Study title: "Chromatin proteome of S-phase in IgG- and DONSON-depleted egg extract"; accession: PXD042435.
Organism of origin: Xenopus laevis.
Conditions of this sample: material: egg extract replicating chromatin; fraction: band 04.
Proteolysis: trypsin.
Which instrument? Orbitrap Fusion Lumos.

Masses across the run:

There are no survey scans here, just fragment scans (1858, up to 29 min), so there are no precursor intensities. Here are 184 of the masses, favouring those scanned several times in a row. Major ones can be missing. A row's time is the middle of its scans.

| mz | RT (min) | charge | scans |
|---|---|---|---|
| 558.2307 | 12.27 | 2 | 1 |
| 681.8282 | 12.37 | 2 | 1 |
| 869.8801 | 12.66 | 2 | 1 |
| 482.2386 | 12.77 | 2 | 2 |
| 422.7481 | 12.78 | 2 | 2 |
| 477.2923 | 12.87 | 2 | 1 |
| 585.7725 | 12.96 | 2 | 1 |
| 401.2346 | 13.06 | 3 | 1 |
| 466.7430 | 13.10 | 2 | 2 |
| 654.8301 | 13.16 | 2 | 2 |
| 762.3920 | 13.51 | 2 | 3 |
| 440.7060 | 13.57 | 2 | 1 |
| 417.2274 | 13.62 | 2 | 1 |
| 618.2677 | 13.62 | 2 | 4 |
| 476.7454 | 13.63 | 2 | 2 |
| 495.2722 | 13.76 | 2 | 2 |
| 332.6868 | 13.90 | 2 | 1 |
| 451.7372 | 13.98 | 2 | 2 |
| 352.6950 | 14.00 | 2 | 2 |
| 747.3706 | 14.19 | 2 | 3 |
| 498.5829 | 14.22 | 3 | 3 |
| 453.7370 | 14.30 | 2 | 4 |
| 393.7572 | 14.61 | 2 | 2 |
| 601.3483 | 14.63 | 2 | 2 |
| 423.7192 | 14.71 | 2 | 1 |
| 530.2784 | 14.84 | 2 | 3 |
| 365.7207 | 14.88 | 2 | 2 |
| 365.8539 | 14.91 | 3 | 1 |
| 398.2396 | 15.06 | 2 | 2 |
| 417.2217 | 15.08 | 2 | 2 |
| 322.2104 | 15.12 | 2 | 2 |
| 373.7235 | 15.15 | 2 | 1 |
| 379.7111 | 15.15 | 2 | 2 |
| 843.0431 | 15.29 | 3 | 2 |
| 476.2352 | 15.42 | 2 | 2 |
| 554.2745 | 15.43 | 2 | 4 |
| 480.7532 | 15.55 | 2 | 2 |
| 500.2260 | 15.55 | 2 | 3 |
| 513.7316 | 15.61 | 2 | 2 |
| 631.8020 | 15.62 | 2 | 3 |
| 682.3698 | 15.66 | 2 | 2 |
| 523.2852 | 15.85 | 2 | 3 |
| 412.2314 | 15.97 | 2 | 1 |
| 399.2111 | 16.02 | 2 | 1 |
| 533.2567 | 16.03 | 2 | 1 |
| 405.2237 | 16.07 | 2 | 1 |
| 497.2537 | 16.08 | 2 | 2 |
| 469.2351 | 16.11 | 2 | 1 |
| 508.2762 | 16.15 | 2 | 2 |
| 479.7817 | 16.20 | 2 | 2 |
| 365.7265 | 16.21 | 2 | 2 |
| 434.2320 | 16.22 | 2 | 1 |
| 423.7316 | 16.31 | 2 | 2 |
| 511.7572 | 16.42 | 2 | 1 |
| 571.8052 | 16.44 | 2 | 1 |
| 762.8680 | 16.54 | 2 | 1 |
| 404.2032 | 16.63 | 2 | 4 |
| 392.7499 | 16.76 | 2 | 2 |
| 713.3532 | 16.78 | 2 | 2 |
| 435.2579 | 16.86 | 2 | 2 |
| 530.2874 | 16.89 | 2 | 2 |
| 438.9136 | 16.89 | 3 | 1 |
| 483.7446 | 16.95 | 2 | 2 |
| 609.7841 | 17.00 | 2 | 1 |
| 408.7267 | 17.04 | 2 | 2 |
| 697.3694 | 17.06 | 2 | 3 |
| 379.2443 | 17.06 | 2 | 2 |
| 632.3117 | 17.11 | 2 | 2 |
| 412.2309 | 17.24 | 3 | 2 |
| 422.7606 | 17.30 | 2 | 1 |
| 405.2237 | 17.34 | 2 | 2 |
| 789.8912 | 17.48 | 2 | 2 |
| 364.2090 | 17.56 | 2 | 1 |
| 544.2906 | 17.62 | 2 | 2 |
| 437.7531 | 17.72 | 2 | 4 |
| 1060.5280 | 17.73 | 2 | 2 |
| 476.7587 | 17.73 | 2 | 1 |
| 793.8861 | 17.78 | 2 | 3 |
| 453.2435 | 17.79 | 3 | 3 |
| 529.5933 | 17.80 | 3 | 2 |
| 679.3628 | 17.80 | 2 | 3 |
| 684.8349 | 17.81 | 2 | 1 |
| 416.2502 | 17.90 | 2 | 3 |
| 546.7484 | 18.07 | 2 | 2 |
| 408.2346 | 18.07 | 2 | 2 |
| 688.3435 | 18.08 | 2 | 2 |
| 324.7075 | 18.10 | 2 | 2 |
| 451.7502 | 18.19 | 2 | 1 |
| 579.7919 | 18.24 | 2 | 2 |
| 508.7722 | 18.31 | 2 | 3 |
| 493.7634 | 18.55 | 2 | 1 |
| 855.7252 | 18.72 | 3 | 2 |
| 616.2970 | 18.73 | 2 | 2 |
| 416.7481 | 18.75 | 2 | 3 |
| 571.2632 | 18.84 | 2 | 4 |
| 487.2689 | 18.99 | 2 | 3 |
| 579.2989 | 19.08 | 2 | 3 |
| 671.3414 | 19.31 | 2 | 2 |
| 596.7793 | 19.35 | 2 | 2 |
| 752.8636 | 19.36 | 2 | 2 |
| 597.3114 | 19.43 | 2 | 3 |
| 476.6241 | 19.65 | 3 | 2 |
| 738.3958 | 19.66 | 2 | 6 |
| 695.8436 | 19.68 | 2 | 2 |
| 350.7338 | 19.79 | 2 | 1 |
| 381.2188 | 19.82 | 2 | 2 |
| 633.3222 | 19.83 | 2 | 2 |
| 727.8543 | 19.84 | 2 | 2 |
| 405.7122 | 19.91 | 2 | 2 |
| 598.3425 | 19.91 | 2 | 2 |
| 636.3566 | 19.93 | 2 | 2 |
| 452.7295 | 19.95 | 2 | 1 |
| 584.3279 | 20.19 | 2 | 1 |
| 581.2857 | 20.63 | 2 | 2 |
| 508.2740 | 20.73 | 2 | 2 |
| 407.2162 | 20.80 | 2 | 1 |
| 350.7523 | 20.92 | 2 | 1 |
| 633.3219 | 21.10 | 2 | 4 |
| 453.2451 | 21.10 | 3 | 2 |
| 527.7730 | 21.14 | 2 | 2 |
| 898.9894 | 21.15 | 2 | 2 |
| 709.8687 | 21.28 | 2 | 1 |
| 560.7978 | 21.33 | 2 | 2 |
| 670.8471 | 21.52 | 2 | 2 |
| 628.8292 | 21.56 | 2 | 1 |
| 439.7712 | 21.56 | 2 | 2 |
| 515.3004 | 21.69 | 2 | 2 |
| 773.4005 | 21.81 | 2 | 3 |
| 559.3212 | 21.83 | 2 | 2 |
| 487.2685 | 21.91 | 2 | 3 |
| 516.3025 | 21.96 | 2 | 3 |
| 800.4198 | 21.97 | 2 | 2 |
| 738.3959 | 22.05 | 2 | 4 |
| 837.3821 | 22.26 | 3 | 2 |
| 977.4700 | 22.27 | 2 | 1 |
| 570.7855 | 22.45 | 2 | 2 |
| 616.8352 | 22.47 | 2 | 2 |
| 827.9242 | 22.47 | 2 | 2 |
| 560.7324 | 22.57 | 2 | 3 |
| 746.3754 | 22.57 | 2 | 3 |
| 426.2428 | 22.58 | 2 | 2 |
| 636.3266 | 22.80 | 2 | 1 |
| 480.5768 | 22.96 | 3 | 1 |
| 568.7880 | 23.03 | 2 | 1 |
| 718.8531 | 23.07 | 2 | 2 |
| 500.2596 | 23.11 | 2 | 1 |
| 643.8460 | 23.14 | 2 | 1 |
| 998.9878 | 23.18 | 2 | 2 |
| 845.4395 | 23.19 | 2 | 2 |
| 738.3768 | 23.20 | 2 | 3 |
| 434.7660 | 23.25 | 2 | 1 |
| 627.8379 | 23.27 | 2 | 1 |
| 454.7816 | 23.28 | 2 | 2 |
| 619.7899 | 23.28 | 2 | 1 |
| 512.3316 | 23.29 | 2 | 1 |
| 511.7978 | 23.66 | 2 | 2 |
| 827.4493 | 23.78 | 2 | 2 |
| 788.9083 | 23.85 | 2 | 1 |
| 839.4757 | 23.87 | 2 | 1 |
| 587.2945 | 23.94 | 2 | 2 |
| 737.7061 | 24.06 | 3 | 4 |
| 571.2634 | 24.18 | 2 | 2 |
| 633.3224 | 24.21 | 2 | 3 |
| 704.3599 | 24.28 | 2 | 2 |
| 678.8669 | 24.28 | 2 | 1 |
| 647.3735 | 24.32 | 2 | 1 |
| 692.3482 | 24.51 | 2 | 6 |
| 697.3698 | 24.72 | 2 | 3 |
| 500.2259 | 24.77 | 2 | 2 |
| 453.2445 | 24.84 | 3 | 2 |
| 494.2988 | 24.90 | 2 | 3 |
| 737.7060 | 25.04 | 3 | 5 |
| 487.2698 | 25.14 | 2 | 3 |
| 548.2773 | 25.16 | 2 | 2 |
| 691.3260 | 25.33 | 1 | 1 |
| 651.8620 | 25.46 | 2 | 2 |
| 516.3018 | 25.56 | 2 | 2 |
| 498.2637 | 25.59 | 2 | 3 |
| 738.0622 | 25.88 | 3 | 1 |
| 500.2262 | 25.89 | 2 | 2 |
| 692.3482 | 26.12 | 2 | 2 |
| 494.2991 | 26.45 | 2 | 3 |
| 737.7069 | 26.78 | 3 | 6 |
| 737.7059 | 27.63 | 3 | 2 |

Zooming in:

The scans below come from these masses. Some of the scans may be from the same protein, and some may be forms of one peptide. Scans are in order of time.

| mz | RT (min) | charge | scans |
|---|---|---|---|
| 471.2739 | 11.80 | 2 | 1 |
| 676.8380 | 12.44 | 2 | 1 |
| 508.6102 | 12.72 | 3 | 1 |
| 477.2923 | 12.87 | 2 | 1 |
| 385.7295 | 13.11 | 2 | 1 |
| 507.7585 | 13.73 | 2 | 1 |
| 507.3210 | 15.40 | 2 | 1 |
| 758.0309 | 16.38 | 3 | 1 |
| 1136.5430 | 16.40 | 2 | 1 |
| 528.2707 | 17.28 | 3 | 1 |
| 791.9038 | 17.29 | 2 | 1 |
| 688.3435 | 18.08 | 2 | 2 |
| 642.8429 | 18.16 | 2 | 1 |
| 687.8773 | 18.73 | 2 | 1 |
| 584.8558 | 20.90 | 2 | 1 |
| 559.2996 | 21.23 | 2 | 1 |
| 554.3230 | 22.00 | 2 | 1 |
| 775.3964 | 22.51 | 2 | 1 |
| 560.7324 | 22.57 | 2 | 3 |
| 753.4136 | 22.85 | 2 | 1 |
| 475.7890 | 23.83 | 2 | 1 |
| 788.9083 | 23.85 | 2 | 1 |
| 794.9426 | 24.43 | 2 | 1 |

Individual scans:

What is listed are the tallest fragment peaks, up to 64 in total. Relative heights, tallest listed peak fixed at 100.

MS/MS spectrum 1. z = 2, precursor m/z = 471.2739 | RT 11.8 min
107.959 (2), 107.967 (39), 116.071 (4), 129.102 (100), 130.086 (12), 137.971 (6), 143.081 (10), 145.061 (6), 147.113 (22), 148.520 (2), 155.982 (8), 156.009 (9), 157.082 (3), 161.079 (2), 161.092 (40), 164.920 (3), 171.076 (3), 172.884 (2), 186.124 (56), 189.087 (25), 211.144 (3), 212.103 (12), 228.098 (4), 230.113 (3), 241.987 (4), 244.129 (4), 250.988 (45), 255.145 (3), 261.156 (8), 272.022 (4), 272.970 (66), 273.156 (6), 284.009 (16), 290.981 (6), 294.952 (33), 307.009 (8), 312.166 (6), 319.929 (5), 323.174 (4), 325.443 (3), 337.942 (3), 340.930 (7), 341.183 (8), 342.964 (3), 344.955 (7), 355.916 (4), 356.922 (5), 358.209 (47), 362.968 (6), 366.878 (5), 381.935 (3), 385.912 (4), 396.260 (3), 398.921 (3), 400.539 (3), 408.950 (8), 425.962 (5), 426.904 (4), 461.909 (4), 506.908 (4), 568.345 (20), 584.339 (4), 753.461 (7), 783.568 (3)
Suggested sequence: TSGKPLPNK
Est. probability: 0.98
Protein: Bromodomain adjacent to zinc finger domain protein 1A (baz1a.L, A0A1L8FAQ0)
Matched peaks: 129.102 = y1-H2O, 358.209 = y3, 161.092 = a2, 189.087 = b2, 147.113 = y1, 568.345 = y5, 130.086 = y1-NH3, 261.156 = y2, 341.183 = y3-NH3, 753.461 = y7, 273.156 = SGK internal, 228.098 = b3-H2O, 244.129 = y2-NH3, 584.339 = b6, 255.145 = SGK-H2O internal, 396.260 = GKPL internal, 171.076 = b2-H2O

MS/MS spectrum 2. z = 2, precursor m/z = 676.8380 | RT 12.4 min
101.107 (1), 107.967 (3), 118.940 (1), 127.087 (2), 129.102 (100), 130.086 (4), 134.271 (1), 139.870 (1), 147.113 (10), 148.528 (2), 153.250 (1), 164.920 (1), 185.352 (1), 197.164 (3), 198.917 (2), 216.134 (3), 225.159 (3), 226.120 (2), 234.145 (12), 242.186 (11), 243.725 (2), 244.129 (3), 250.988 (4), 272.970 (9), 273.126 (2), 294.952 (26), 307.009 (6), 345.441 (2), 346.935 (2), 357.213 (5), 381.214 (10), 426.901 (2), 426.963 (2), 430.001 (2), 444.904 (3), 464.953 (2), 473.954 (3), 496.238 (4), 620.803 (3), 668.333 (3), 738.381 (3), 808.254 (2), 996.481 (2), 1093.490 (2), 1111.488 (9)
Suggested sequence: LKDEENKDFSK
Est. probability: 0.99
Protein: a variant or close relative of Bromodomain adjacent to zinc finger domain protein 1A (baz1a.L, A0A1L8FAQ0)
Matched peaks: 129.102 = y1-H2O, 234.145 = y2, 242.186 = b2, 147.113 = y1, 381.214 = y3, 1111.488 = y9, 357.213 = b3, 130.086 = y1-NH3, 496.238 = y4, 738.381 = y6, 225.159 = b2-NH3, 216.134 = y2-H2O, 101.107 = imm(K)

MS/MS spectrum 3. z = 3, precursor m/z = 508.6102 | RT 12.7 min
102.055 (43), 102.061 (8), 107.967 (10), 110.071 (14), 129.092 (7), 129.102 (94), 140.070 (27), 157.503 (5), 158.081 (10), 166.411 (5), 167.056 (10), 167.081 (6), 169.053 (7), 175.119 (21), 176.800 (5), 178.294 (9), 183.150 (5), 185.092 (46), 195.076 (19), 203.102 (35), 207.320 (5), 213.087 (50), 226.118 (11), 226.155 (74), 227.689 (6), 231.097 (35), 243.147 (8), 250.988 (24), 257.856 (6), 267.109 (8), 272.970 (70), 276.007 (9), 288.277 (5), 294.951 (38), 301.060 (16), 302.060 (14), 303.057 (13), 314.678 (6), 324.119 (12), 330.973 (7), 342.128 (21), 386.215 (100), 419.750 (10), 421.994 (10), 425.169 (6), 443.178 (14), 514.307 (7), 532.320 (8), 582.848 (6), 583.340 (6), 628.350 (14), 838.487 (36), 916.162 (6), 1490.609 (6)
Suggested sequence: ETETPKPINKPNR
Est. probability: 0.99
Protein: a variant or close relative of Bromodomain adjacent to zinc finger domain protein 1A (baz1a.L, A0A1L8FAQ0)
Matched peaks: 386.215 = y3, 213.087 = b2-H2O, 102.055 = a1, 838.487 = y7, 231.097 = b2, 203.102 = a2, 175.119 = y1, 342.128 = b3-H2O, 443.178 = b4-H2O, 628.350 = y5, 419.750 = y7++, 532.320 = y9++, 514.307 = y4, 314.678 = y5++, 582.848 = y10++

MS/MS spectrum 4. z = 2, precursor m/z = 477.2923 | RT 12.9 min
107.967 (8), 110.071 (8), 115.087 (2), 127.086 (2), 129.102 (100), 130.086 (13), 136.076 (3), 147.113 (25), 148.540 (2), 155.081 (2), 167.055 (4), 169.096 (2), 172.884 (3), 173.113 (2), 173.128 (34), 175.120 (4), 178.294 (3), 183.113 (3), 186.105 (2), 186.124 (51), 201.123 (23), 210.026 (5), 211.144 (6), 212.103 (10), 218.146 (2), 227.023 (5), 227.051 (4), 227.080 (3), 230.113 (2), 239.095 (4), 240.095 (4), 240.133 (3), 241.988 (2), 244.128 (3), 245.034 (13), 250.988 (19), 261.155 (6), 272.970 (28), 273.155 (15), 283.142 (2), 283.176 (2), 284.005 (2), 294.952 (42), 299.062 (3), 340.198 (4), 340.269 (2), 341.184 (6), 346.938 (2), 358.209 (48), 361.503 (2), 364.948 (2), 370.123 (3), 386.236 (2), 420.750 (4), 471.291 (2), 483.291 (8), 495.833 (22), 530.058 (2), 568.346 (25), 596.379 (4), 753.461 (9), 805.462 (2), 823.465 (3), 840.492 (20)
Suggested sequence: ISGKPLPNK
Est. probability: 0.99
Protein: a variant or close relative of Bromodomain adjacent to zinc finger domain protein 1A (baz1a.L, A0A1L8FAQ0)
Matched peaks: 129.102 = y1-H2O, 358.209 = y3, 173.128 = a2, 147.113 = y1, 568.346 = y5, 201.123 = b2, 840.492 = y8, 273.155 = SGK internal, 130.086 = y1-NH3, 753.461 = y7, 483.291 = b5, 261.155 = y2, 341.184 = y3-NH3, 420.750 = y8++, 340.198 = y3-H2O, 596.379 = b6, 823.465 = y8-NH3, 240.133 = b3-H2O, 244.128 = y2-NH3, 183.113 = b2-H2O, 471.291 = y4, 386.236 = b4, 283.176 = GKP internal

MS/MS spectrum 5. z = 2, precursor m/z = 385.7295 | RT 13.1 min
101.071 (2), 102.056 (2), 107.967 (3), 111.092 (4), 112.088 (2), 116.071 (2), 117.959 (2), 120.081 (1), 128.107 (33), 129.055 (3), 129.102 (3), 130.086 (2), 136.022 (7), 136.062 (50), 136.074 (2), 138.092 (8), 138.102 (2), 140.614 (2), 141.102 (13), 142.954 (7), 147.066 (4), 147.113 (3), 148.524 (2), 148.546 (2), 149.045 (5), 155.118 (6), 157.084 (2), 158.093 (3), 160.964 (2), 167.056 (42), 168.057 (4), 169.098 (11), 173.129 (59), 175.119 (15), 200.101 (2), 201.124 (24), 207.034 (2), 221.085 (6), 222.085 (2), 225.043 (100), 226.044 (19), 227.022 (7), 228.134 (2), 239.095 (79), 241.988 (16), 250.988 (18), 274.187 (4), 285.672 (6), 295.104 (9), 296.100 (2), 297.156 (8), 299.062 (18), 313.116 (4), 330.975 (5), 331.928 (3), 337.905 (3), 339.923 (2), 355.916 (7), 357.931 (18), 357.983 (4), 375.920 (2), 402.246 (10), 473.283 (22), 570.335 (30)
Suggested sequence: TVPANIR
Est. probability: 0.50
Also possible: VTPAQVR (prob. 0.10)
Another sequence also explains some of the peaks.
Matched peaks (first sequence): 173.129 = a2, 570.335 = y5, 201.124 = b2, 473.283 = y4, 175.119 = y1, 402.246 = y3, 285.672 = y5++, 158.093 = y1-NH3, 112.088 = imm(R-NH3)

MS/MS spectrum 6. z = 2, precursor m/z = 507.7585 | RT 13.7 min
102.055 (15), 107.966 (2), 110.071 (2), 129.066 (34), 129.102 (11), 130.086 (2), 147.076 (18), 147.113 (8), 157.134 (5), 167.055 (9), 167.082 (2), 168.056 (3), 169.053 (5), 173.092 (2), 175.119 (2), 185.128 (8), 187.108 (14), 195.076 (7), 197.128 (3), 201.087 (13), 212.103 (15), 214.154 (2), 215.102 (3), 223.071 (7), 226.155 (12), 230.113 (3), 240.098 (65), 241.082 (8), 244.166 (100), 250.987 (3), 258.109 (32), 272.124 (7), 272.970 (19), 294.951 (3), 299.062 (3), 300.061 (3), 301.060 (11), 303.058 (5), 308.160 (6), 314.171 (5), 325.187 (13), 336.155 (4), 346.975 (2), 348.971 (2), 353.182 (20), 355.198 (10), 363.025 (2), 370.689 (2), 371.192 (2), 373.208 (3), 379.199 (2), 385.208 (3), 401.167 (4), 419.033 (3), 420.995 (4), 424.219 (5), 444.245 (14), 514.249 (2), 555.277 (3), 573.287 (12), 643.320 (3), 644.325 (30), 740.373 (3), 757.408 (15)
Suggested sequence: EQIAEAEPK
Est. probability: 0.99
Protein: a variant or close relative of Bromodomain adjacent to zinc finger domain protein 1A (baz1a.L, A0A1L8FAQ0)
Matched peaks: 244.166 = y2, 240.098 = b2-H2O, 258.109 = b2, 644.325 = y6, 353.182 = b3-H2O, 102.055 = a1, 757.408 = y7, 444.245 = y4, 201.087 = AE internal, 226.155 = y2-H2O, 573.287 = y5, 129.102 = y1-H2O, 355.198 = y3-H2O, 147.113 = y1, 185.128 = IA internal, 241.082 = b2-NH3, 272.124 = AEA internal, 157.134 = IA-CO internal, 424.219 = b4-H2O, 314.171 = IAE internal, 401.167 = AEAE internal, 230.113 = a2, 373.208 = y3, 555.277 = y5-H2O, 385.208 = IAEA internal, 371.192 = b3, 130.086 = y1-NH3, 173.092 = AE-CO internal

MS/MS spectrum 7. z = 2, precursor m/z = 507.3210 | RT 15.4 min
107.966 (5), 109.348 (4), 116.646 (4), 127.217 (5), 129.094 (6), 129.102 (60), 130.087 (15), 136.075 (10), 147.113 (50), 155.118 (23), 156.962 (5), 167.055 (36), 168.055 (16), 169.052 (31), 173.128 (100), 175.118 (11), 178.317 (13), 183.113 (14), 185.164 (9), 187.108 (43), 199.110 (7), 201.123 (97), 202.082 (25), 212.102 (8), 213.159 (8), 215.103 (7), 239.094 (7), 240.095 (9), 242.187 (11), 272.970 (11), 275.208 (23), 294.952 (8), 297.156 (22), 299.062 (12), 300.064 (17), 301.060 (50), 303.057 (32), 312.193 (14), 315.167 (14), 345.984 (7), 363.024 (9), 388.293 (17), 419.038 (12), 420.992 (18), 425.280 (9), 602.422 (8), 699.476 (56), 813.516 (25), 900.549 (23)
Suggested sequence: LSNPTILKK
Est. probability: 0.99
Protein: a variant or close relative of Bromodomain adjacent to zinc finger domain protein 1A (baz1a.L, A0A1L8FAQ0)
Matched peaks: 173.128 = a2, 201.123 = b2, 129.102 = y1-H2O, 699.476 = y6, 147.113 = y1, 813.516 = y7, 202.082 = SN internal, 900.549 = y8, 275.208 = y2, 297.156 = b3-H2O, 388.293 = y3, 130.087 = y1-NH3, 315.167 = b3, 312.193 = PTI internal, 183.113 = b2-H2O, 242.187 = LK internal, 602.422 = y5, 212.102 = NP internal, 199.110 = PT internal

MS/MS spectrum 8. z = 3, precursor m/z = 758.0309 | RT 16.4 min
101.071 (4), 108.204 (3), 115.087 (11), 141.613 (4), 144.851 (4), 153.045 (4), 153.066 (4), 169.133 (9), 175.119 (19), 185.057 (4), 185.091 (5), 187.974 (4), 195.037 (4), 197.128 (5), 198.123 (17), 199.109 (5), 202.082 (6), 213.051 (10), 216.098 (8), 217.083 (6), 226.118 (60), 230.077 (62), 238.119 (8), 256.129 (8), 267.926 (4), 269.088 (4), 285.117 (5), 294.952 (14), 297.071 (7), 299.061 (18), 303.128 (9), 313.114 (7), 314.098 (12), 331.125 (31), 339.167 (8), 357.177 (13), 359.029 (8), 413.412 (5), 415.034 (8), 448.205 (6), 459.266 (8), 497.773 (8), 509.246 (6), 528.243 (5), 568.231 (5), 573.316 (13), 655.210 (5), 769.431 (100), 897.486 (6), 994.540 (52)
Suggested sequence: NDTPSATSTSTNTPQPVNNAVR
Est. probability: 0.90
Protein: a variant or close relative of Bromodomain adjacent to zinc finger domain protein 1A (baz1a.L, A0A1L8FAQ0)
Matched peaks: 769.431 = y7, 230.077 = b2, 226.118 = PQ internal, 994.540 = y9, 331.125 = b3, 175.119 = y1, 198.123 = PQ-CO internal, 357.177 = TPSA internal, 573.316 = y5, 314.098 = b3-NH3, 213.051 = b2-NH3, 303.128 = a3, 169.133 = PV-CO internal, 216.098 = TN internal, 238.119 = PSA-H2O internal, 497.773 = y9++, 256.129 = PSA internal, 459.266 = y4, 313.114 = b3-H2O, 217.083 = DT internal, 202.082 = a2, 897.486 = y8, 199.109 = TP internal, 197.128 = PV internal, 185.091 = PS internal, 568.231 = b6-H2O, 101.071 = imm(Q)

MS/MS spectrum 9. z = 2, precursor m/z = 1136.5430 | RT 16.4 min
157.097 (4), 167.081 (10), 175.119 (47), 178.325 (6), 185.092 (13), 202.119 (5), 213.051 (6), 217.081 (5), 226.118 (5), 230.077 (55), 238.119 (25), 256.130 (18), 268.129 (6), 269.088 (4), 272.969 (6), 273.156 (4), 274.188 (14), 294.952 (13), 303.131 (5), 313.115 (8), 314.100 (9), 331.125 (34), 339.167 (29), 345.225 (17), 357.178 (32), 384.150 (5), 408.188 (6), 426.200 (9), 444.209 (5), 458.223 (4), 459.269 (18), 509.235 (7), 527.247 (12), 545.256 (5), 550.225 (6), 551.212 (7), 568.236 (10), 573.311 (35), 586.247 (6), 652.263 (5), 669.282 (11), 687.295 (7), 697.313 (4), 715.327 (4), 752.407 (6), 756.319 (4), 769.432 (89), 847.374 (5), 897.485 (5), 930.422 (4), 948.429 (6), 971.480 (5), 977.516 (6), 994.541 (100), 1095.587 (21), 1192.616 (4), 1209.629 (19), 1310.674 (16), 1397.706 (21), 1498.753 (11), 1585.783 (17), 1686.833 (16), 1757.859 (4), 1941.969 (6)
The same neutral mass as scan 8, in a different charge state and at about the same time. Recurring here: scan 8's b2, b3, y1, y4, y5, y7, y8 and y9.
Suggested sequence: NDTPSATSTSTNTPQPVNNAVR
Est. probability: 0.99
Protein: a variant or close relative of Bromodomain adjacent to zinc finger domain protein 1A (baz1a.L, A0A1L8FAQ0)
Matched peaks: 994.541 = y9, 769.432 = y7, 230.077 = b2, 175.119 = y1, 573.311 = y5, 331.125 = b3, 357.178 = TPSA internal, 238.119 = PSA-H2O internal, 1397.706 = y13, 1095.587 = y10, 1209.629 = y11, 459.269 = y4, 256.130 = PSA internal, 345.225 = y3, 1585.783 = y15, 1686.833 = y16, 1310.674 = y12, 274.188 = y2, 185.092 = PS internal, 1498.753 = y14, 669.282 = b7-H2O, 167.081 = PS-H2O internal, 568.236 = b6-H2O, 314.100 = b3-NH3, 313.115 = b3-H2O, 687.295 = b7, 752.407 = y7-NH3, 213.051 = b2-NH3, 1941.969 = y19, 586.247 = b6, 977.516 = y9-NH3, 217.081 = DT internal, 444.209 = PSATS internal, 545.256 = PSATST internal, 303.131 = a3, 226.118 = PQ internal, 897.485 = y8, 971.480 = y19++, 1192.616 = y11-NH3, 157.097 = PS-CO internal, 756.319 = b8-H2O, 1757.859 = y17

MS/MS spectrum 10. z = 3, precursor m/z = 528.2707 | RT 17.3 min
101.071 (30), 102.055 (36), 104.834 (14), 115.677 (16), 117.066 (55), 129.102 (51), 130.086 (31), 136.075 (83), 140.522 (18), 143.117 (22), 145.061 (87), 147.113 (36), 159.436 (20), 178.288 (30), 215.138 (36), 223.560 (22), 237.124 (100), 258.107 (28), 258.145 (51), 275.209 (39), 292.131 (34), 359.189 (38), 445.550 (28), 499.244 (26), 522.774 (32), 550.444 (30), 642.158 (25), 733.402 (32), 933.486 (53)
Suggested sequence: SGLTYQEALESEKK
Est. probability: 0.99
Protein: Bromodomain adjacent to zinc finger domain protein 1A (baz1a.L, A0A1L8FAQ0)
Matched peaks: 145.061 = b2, 136.075 = imm(Y), 117.066 = a2, 933.486 = y8, 129.102 = y1-H2O, 258.145 = b3, 275.209 = y2, 359.189 = b4, 147.113 = y1, 215.138 = LT internal, 102.055 = imm(E), 292.131 = YQ internal, 733.402 = y6, 130.086 = y1-NH3, 101.071 = imm(Q), 258.107 = QE internal

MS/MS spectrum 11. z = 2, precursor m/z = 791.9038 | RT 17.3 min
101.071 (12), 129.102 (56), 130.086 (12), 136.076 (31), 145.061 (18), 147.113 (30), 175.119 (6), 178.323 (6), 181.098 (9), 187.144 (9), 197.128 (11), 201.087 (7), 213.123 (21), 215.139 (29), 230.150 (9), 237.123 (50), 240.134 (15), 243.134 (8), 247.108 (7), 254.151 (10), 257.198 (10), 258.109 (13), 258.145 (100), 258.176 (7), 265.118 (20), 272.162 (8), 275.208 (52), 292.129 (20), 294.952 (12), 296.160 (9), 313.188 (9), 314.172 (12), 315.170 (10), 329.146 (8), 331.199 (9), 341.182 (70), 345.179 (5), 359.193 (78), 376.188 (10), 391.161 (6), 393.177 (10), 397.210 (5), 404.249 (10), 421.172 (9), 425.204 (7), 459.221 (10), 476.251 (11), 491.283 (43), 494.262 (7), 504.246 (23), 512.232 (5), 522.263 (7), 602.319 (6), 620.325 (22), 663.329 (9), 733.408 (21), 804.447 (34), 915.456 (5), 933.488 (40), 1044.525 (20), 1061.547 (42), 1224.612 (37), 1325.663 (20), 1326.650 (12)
The same neutral mass as scan 10, in a different charge state and at about the same time. Recurring here: that scan's b2, b3, b4, y1, y2, y6 and y8.
Suggested sequence: SGLTYQEALESEKK
Est. probability: 0.99
Protein: Bromodomain adjacent to zinc finger domain protein 1A (baz1a.L, A0A1L8FAQ0)
Matched peaks: 258.145 = b3, 359.193 = b4, 341.182 = b4-H2O, 129.102 = y1-H2O, 275.208 = y2, 237.123 = TY-CO internal, 491.283 = y4, 1061.547 = y9, 933.488 = y8, 1224.612 = y10, 804.447 = y7, 136.076 = imm(Y), 147.113 = y1, 215.139 = LT internal, 504.246 = b5-H2O, 620.325 = y5, 733.408 = y6, 1044.525 = y9-NH3, 292.129 = YQ internal, 1325.663 = y11, 265.118 = TY internal, 145.061 = b2, 240.134 = b3-H2O, 258.109 = QE internal, 130.086 = y1-NH3, 314.172 = EAL internal, 101.071 = imm(Q), 197.128 = LT-H2O internal, 404.249 = y3, 254.151 = GLT-H2O internal, 393.177 = TYQ internal, 257.198 = y2-H2O, 187.144 = LT-CO internal, 230.150 = a3, 663.329 = y11++, 331.199 = a4, 421.172 = YQE internal, 296.160 = EAL-H2O internal, 243.134 = LE internal, 329.146 = QEA internal, 272.162 = GLT internal, 247.108 = TY-H2O internal, 201.087 = EA internal, 602.319 = y5-H2O, 345.179 = SEK internal

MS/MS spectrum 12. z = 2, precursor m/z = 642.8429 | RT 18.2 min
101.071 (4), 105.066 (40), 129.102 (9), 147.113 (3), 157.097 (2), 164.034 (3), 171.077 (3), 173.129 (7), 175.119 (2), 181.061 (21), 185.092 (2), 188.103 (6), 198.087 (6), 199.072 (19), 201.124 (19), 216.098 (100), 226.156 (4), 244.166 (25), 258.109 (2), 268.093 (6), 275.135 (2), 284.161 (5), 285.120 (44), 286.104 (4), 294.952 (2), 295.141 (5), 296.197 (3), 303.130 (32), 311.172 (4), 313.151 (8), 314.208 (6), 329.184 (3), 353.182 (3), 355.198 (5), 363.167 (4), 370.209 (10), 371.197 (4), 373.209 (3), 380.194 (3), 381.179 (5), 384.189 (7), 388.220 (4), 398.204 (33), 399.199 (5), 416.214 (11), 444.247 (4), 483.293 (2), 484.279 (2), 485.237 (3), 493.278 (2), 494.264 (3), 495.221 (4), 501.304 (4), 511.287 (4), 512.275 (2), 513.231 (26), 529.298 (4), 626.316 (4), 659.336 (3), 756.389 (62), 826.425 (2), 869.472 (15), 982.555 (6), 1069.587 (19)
Suggested sequence: SQSLLPSQAEPK
Est. probability: 0.99
Protein: a variant or close relative of Bromodomain adjacent to zinc finger domain protein 1A (baz1a.L, A0A1L8FAQ0)
Matched peaks: 216.098 = b2, 756.389 = y7, 285.120 = b3-H2O, 398.204 = b4-H2O, 303.130 = b3, 513.231 = PSQAE internal, 244.166 = y2, 199.072 = b2-NH3, 201.124 = SL internal, 1069.587 = y10, 869.472 = y8, 416.214 = b4, 129.102 = y1-H2O, 313.151 = PSQ internal, 384.189 = PSQA internal, 173.129 = SL-CO internal, 188.103 = a2, 982.555 = y9, 314.208 = SLL internal, 198.087 = b2-H2O, 355.198 = y3-H2O, 295.141 = PSQ-H2O internal, 101.071 = imm(Q), 388.220 = a4, 226.156 = y2-H2O, 311.172 = QSL-H2O internal, 444.247 = y4, 286.104 = b3-NH3, 511.287 = b5-H2O, 501.304 = a5, 529.298 = b5, 329.184 = QSL internal, 147.113 = y1, 296.197 = SLL-H2O internal, 373.209 = y3, 659.336 = y6, 512.275 = b5-NH3, 275.135 = a3, 157.097 = PS-CO internal, 185.092 = PS internal

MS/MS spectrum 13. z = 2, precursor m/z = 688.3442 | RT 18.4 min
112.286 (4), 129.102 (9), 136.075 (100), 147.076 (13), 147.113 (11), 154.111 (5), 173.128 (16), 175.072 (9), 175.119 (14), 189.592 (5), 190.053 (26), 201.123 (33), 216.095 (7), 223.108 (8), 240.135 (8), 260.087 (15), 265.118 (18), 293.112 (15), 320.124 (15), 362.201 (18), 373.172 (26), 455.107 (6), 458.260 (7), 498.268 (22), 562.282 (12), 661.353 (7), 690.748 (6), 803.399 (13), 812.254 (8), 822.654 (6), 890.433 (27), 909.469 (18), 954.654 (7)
Suggested sequence: LSGDISSLEQGNR
Est. probability: 0.90
Protein: a variant or close relative of Bromodomain adjacent to zinc finger domain protein 1A (baz1a.L, A0A1L8FAQ0)
Matched peaks: 201.123 = b2, 890.433 = y8, 373.172 = b4, 173.128 = a2, 260.087 = SGD internal, 175.119 = y1, 803.399 = y7, 240.135 = b3-H2O

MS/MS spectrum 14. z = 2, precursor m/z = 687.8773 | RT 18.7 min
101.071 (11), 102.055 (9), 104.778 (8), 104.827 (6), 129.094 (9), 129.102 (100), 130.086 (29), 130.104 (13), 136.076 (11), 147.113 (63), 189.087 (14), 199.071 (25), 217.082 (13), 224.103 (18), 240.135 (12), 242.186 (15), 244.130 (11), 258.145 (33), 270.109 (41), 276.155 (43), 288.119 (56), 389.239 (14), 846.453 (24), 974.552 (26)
Suggested sequence: ESALKDTLQLEK
Est. probability: 0.98
Protein: a variant or close relative of Bromodomain adjacent to zinc finger domain protein 1A (baz1a.L, A0A1L8FAQ0)
Matched peaks: 129.102 = y1-H2O, 147.113 = y1, 288.119 = b3, 276.155 = y2, 270.109 = b3-H2O, 258.145 = y2-H2O, 130.086 = y1-NH3, 974.552 = y8, 199.071 = b2-H2O, 846.453 = y7, 242.186 = LK internal, 189.087 = a2, 389.239 = y3, 130.104 = y1-H2O iso1, 217.082 = b2, 244.130 = KD internal, 101.071 = imm(Q), 102.055 = a1

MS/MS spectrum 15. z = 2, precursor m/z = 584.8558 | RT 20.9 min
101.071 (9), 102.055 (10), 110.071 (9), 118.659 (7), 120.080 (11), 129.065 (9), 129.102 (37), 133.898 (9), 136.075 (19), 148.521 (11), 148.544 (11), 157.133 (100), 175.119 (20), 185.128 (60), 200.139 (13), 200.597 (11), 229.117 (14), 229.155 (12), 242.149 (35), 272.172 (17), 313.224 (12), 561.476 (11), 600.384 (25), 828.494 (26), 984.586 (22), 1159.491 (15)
Suggested sequence: ALGVDLSIKPR
Est. probability: 0.99
Protein: Claspin (clspn, Q9DF50)
Matched peaks: 157.133 = a2, 185.128 = b2, 242.149 = b3, 828.494 = y7, 600.384 = y5, 984.586 = y9, 175.119 = y1, 272.172 = y2, 229.117 = DL internal

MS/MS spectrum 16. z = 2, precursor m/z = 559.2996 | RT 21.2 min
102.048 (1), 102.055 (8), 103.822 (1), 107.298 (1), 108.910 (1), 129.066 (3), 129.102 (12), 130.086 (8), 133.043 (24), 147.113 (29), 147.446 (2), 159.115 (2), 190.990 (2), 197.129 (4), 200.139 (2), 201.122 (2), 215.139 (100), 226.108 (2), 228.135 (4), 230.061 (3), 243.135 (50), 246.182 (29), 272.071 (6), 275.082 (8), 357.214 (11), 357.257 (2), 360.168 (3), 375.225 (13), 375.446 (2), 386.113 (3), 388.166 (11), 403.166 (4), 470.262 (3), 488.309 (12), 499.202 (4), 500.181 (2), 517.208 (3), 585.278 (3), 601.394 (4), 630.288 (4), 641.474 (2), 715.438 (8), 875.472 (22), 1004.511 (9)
Suggested sequence: LEC(cam)NILEVK
Est. probability: 0.99
Protein: Bromodomain adjacent to zinc finger domain protein 1A (baz1a.L, A0A1L8FAQ0)
Matched peaks: 215.139 = a2, 243.135 = b2, 246.182 = y2, 147.113 = y1, 133.043 = imm(C(cam)), 875.472 = y7, 375.225 = y3, 488.309 = y4, 129.102 = y1-H2O, 388.166 = C(cam)NI internal, 357.214 = y3-H2O, 1004.511 = y8, 715.438 = y6, 275.082 = C(cam)N internal, 102.055 = imm(E), 130.086 = y1-NH3, 630.288 = b5, 228.135 = NI internal, 499.202 = b4-H2O, 403.166 = b3, 601.394 = y5, 517.208 = b4, 470.262 = NILE internal, 200.139 = NI-CO internal, 500.181 = b4-NH3

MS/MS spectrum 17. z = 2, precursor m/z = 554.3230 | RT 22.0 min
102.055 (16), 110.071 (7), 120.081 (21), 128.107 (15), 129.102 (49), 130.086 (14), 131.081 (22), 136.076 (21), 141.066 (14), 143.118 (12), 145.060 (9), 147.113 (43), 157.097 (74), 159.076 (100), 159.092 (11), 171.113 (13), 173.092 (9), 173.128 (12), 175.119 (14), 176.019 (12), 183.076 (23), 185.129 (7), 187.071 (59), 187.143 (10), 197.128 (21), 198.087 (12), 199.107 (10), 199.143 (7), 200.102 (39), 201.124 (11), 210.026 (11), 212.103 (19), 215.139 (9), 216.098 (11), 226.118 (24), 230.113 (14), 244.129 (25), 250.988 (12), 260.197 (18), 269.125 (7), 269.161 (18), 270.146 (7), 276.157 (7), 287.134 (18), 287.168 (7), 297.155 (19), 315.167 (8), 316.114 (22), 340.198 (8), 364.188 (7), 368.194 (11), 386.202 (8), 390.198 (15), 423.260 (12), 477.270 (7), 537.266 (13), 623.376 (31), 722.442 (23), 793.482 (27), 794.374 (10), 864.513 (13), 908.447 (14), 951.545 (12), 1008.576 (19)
Suggested sequence: VGSAAVSLYLK
Est. probability: 0.99
Protein: Nuclear pore membrane glycoprotein 210 (nup210.L, A0A8J0U374)
Matched peaks: 157.097 = b2, 129.102 = a2, 147.113 = y1, 623.376 = y5, 793.482 = y7, 244.129 = b3, 226.118 = b3-H2O, 722.442 = y6, 136.076 = imm(Y), 212.103 = SAA-H2O internal, 1008.576 = y10, 297.155 = b4-H2O, 260.197 = y2, 287.134 = GSAA internal, 130.086 = y1-NH3, 230.113 = SAA internal, 864.513 = y8, 423.260 = y3, 198.087 = GSA-H2O internal, 951.545 = y9, 368.194 = b5-H2O, 216.098 = GSA internal, 386.202 = b5, 315.167 = b4, 364.188 = SLY internal, 477.270 = SLYL internal

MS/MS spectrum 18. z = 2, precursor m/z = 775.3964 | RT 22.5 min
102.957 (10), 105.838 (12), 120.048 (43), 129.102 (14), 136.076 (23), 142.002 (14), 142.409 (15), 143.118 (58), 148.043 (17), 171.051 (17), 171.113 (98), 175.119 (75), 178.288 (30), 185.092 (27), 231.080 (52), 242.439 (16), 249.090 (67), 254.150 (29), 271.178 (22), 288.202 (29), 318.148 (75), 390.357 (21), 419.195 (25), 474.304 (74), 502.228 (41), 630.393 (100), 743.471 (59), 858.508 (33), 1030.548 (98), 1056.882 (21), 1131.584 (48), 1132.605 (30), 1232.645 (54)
Suggested sequence: GLM(ox)TTGDDIGVSVIR
Est. probability: 0.99
Protein: Nuclear pore membrane glycoprotein 210 (nup210.L, A0A8J0U374)
Matched peaks: 630.393 = y6, 1030.548 = y10, 171.113 = b2, 175.119 = y1, 318.148 = b3, 474.304 = y4, 249.090 = M(ox)T internal, 743.471 = y7, 143.118 = a2, 1232.645 = y12, 231.080 = M(ox)T-H2O internal, 1131.584 = y11, 502.228 = b5-H2O, 858.508 = y8, 254.150 = b3-CH4SO, 288.202 = y2, 419.195 = b4, 271.178 = y2-NH3

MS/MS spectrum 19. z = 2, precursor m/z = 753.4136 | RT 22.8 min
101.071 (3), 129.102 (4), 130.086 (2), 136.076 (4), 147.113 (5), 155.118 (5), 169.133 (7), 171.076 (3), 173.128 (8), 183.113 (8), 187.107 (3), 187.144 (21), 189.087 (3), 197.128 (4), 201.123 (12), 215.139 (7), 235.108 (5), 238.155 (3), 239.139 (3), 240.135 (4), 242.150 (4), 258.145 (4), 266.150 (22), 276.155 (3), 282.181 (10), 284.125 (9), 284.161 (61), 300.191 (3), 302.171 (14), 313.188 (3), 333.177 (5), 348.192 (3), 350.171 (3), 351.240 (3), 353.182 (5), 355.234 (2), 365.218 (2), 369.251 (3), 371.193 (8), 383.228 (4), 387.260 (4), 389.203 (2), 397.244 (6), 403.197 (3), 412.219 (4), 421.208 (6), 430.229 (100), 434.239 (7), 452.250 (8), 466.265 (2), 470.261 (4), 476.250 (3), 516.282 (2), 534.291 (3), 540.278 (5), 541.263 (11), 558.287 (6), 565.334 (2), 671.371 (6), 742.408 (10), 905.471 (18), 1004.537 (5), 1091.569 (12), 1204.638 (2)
Suggested sequence: LSTISVYALQPGEK
Est. probability: 0.99
Protein: a variant or close relative of Bromodomain adjacent to zinc finger domain protein 1A (baz1a.L, A0A1L8FAQ0)
Matched peaks: 430.229 = y4, 284.161 = b3-H2O, 187.144 = TI-CO internal, 905.471 = y8, 302.171 = b3, 1091.569 = y10, 201.123 = b2, 541.263 = y5-NH3, 742.408 = y7, 282.181 = ISV-H2O internal, 284.125 = PGE internal, 173.128 = a2, 183.113 = b2-H2O, 215.139 = TI internal, 421.208 = SVYA internal, 671.371 = y6, 558.287 = y5, 397.244 = b4-H2O, 147.113 = y1, 540.278 = y5-H2O, 333.177 = y3, 1004.537 = y9, 235.108 = YA internal, 129.102 = y1-H2O, 136.076 = imm(Y), 242.150 = LQ internal, 197.128 = TI-H2O internal, 412.219 = y4-H2O, 258.145 = y2-H2O, 350.171 = SVY internal, 171.076 = ST-H2O internal, 189.087 = ST internal, 187.107 = SV internal, 476.250 = YALQ internal, 101.071 = imm(Q), 348.192 = YAL internal, 276.155 = y2, 300.191 = ISV internal, 313.188 = ALQ internal, 130.086 = y1-NH3, 389.203 = STIS internal

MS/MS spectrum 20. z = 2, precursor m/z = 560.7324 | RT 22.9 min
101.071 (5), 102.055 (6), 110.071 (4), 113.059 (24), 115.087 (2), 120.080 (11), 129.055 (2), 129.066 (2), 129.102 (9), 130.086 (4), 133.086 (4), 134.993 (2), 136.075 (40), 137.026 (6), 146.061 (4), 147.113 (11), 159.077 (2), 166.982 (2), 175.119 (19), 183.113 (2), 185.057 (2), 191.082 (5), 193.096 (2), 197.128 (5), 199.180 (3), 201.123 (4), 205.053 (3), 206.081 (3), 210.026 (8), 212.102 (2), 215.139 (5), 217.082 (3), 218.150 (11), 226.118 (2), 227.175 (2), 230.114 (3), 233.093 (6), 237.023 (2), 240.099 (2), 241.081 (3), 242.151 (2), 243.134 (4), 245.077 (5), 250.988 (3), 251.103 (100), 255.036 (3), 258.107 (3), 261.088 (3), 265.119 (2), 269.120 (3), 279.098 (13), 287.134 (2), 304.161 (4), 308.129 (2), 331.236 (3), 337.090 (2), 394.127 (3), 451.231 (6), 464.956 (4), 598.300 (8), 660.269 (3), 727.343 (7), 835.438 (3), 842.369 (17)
Suggested sequence: DYDEFFER
Est. probability: 0.99
Protein: Bromodomain adjacent to zinc finger domain protein 1A (baz1a.L, A0A1L8FAQ0)
Matched peaks: 251.103 = a2, 136.075 = imm(Y), 175.119 = y1, 842.369 = y6, 279.098 = b2, 120.080 = imm(F), 598.300 = y4, 727.343 = y5, 102.055 = imm(E), 451.231 = y3, 245.077 = DE internal, 304.161 = y2, 394.127 = b3, 261.088 = b2-H2O, 217.082 = DE-CO internal, 287.134 = y2-NH3

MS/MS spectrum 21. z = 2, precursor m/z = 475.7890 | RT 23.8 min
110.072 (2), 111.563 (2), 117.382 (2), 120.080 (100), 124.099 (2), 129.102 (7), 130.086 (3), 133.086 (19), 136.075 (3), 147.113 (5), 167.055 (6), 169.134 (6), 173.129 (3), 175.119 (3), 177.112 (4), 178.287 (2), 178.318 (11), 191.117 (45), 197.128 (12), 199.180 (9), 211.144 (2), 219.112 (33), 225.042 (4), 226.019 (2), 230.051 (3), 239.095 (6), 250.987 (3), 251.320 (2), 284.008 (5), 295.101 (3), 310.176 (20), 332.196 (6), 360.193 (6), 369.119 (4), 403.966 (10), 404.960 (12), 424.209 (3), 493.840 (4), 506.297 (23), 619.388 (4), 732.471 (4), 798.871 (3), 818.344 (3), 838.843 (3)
Suggested sequence: FALIPVYK
Est. probability: 0.95
Protein: Nuclear pore membrane glycoprotein 210 (nup210.L, A0A8J0U374)
Matched peaks: 120.080 = imm(F), 191.117 = a2, 219.112 = b2, 506.297 = y4, 310.176 = y2, 197.128 = PV internal, 129.102 = y1-H2O, 332.196 = b3, 360.193 = PVY internal, 169.134 = PV-CO internal, 147.113 = y1, 732.471 = y6, 619.388 = y5, 130.086 = y1-NH3, 136.075 = imm(Y), 211.144 = IP internal

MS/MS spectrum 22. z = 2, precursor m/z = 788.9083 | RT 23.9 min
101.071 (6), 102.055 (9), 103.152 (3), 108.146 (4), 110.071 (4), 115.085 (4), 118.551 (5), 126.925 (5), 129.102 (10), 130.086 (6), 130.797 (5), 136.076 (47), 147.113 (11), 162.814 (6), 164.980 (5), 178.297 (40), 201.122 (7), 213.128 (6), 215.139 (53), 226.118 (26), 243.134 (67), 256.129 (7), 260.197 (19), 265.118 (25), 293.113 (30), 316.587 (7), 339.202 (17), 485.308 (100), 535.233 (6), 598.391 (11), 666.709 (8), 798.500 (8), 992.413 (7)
Suggested sequence: LEYEEDSLLPQLK
Est. probability: 0.99
Protein: Claspin (clspn, Q9DF50)
Matched peaks: 485.308 = y4, 243.134 = b2, 215.139 = a2, 136.076 = imm(Y), 293.113 = EY internal, 226.118 = PQ internal, 265.118 = EY-CO internal, 260.197 = y2, 339.202 = LPQ internal, 147.113 = y1, 598.391 = y5, 129.102 = y1-H2O, 102.055 = imm(E), 798.500 = y7, 201.122 = SL internal, 535.233 = b4, 130.086 = y1-NH3, 101.071 = imm(Q)

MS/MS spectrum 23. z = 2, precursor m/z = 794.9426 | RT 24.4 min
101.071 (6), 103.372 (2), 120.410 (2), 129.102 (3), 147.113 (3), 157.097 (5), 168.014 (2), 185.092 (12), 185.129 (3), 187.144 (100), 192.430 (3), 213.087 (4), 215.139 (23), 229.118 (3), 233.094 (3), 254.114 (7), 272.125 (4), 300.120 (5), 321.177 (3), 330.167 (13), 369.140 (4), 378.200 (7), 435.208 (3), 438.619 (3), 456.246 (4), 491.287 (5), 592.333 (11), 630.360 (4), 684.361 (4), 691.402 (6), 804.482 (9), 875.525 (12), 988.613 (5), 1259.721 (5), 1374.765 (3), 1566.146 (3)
Suggested sequence: TIDPSSLALVTLGSSK
Est. probability: 0.99
Protein: Nuclear pore membrane glycoprotein 210 (nup210.L, A0A8J0U374)
Matched peaks: 187.144 = a2, 215.139 = b2, 330.167 = b3, 185.092 = PS internal, 875.525 = y9, 592.333 = y6, 804.482 = y8, 378.200 = y4, 254.114 = PSS-H2O internal, 691.402 = y7, 1259.721 = y13, 491.287 = y5, 988.613 = y10, 300.120 = DPS internal, 157.097 = PS-CO internal, 630.360 = y13++, 272.125 = PSS internal, 213.087 = DP internal, 456.246 = PSSLA internal, 1374.765 = y14, 229.118 = ID internal, 321.177 = y3, 147.113 = y1, 129.102 = y1-H2O, 185.129 = LA internal

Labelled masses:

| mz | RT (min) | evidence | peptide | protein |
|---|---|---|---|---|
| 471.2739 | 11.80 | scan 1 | TSGKPLPNK | baz1a.L |
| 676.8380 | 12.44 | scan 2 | LKDEENKDFSK | a variant or close relative of baz1a.L |
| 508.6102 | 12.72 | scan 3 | ETETPKPINKPNR | a variant or close relative of baz1a.L |
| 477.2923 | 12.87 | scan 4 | ISGKPLPNK | a variant or close relative of baz1a.L |
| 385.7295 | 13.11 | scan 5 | TVPANIR (uncertain) | - |
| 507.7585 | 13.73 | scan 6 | EQIAEAEPK | a variant or close relative of baz1a.L |
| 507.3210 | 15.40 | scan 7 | LSNPTILKK | a variant or close relative of baz1a.L |
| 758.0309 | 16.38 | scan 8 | NDTPSATSTSTNTPQPVNNAVR | a variant or close relative of baz1a.L |
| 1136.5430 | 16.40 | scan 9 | NDTPSATSTSTNTPQPVNNAVR | a variant or close relative of baz1a.L |
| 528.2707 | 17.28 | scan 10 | SGLTYQEALESEKK | baz1a.L |
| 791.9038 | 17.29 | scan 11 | SGLTYQEALESEKK | baz1a.L |
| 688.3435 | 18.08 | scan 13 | LSGDISSLEQGNR | a variant or close relative of baz1a.L |
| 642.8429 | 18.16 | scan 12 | SQSLLPSQAEPK | a variant or close relative of baz1a.L |
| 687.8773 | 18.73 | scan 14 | ESALKDTLQLEK | a variant or close relative of baz1a.L |
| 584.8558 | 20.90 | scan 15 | ALGVDLSIKPR | clspn |
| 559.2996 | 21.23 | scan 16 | LEC(cam)NILEVK | baz1a.L |
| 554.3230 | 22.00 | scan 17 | VGSAAVSLYLK | nup210.L |
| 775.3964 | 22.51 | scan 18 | GLM(ox)TTGDDIGVSVIR | nup210.L |
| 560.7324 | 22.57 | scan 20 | DYDEFFER | baz1a.L |
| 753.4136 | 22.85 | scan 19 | LSTISVYALQPGEK | a variant or close relative of baz1a.L |
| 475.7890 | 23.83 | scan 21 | FALIPVYK | nup210.L |
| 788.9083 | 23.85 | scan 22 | LEYEEDSLLPQLK | clspn |
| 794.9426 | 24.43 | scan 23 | TIDPSSLALVTLGSSK | nup210.L |

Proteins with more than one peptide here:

- Scans 1, 2, 3, 4, 6, 7, 8, 9, 10, 11, 12, 13, 14, 16, 19 and 20: 14 peptides of Bromodomain adjacent to zinc finger domain protein 1A (baz1a.L, A0A1L8FAQ0) or of its close relatives.
- Scans 15 and 22: 2 peptides of Claspin (clspn, Q9DF50). These scans cover residues 476-486 and 705-717 of its 1285 residues.
- Scans 17, 18, 21 and 23: 4 peptides of Nuclear pore membrane glycoprotein 210 (nup210.L, A0A8J0U374). These scans cover residues 507-521, 651-666, 758-765 and 1731-1741 of its 1892 residues.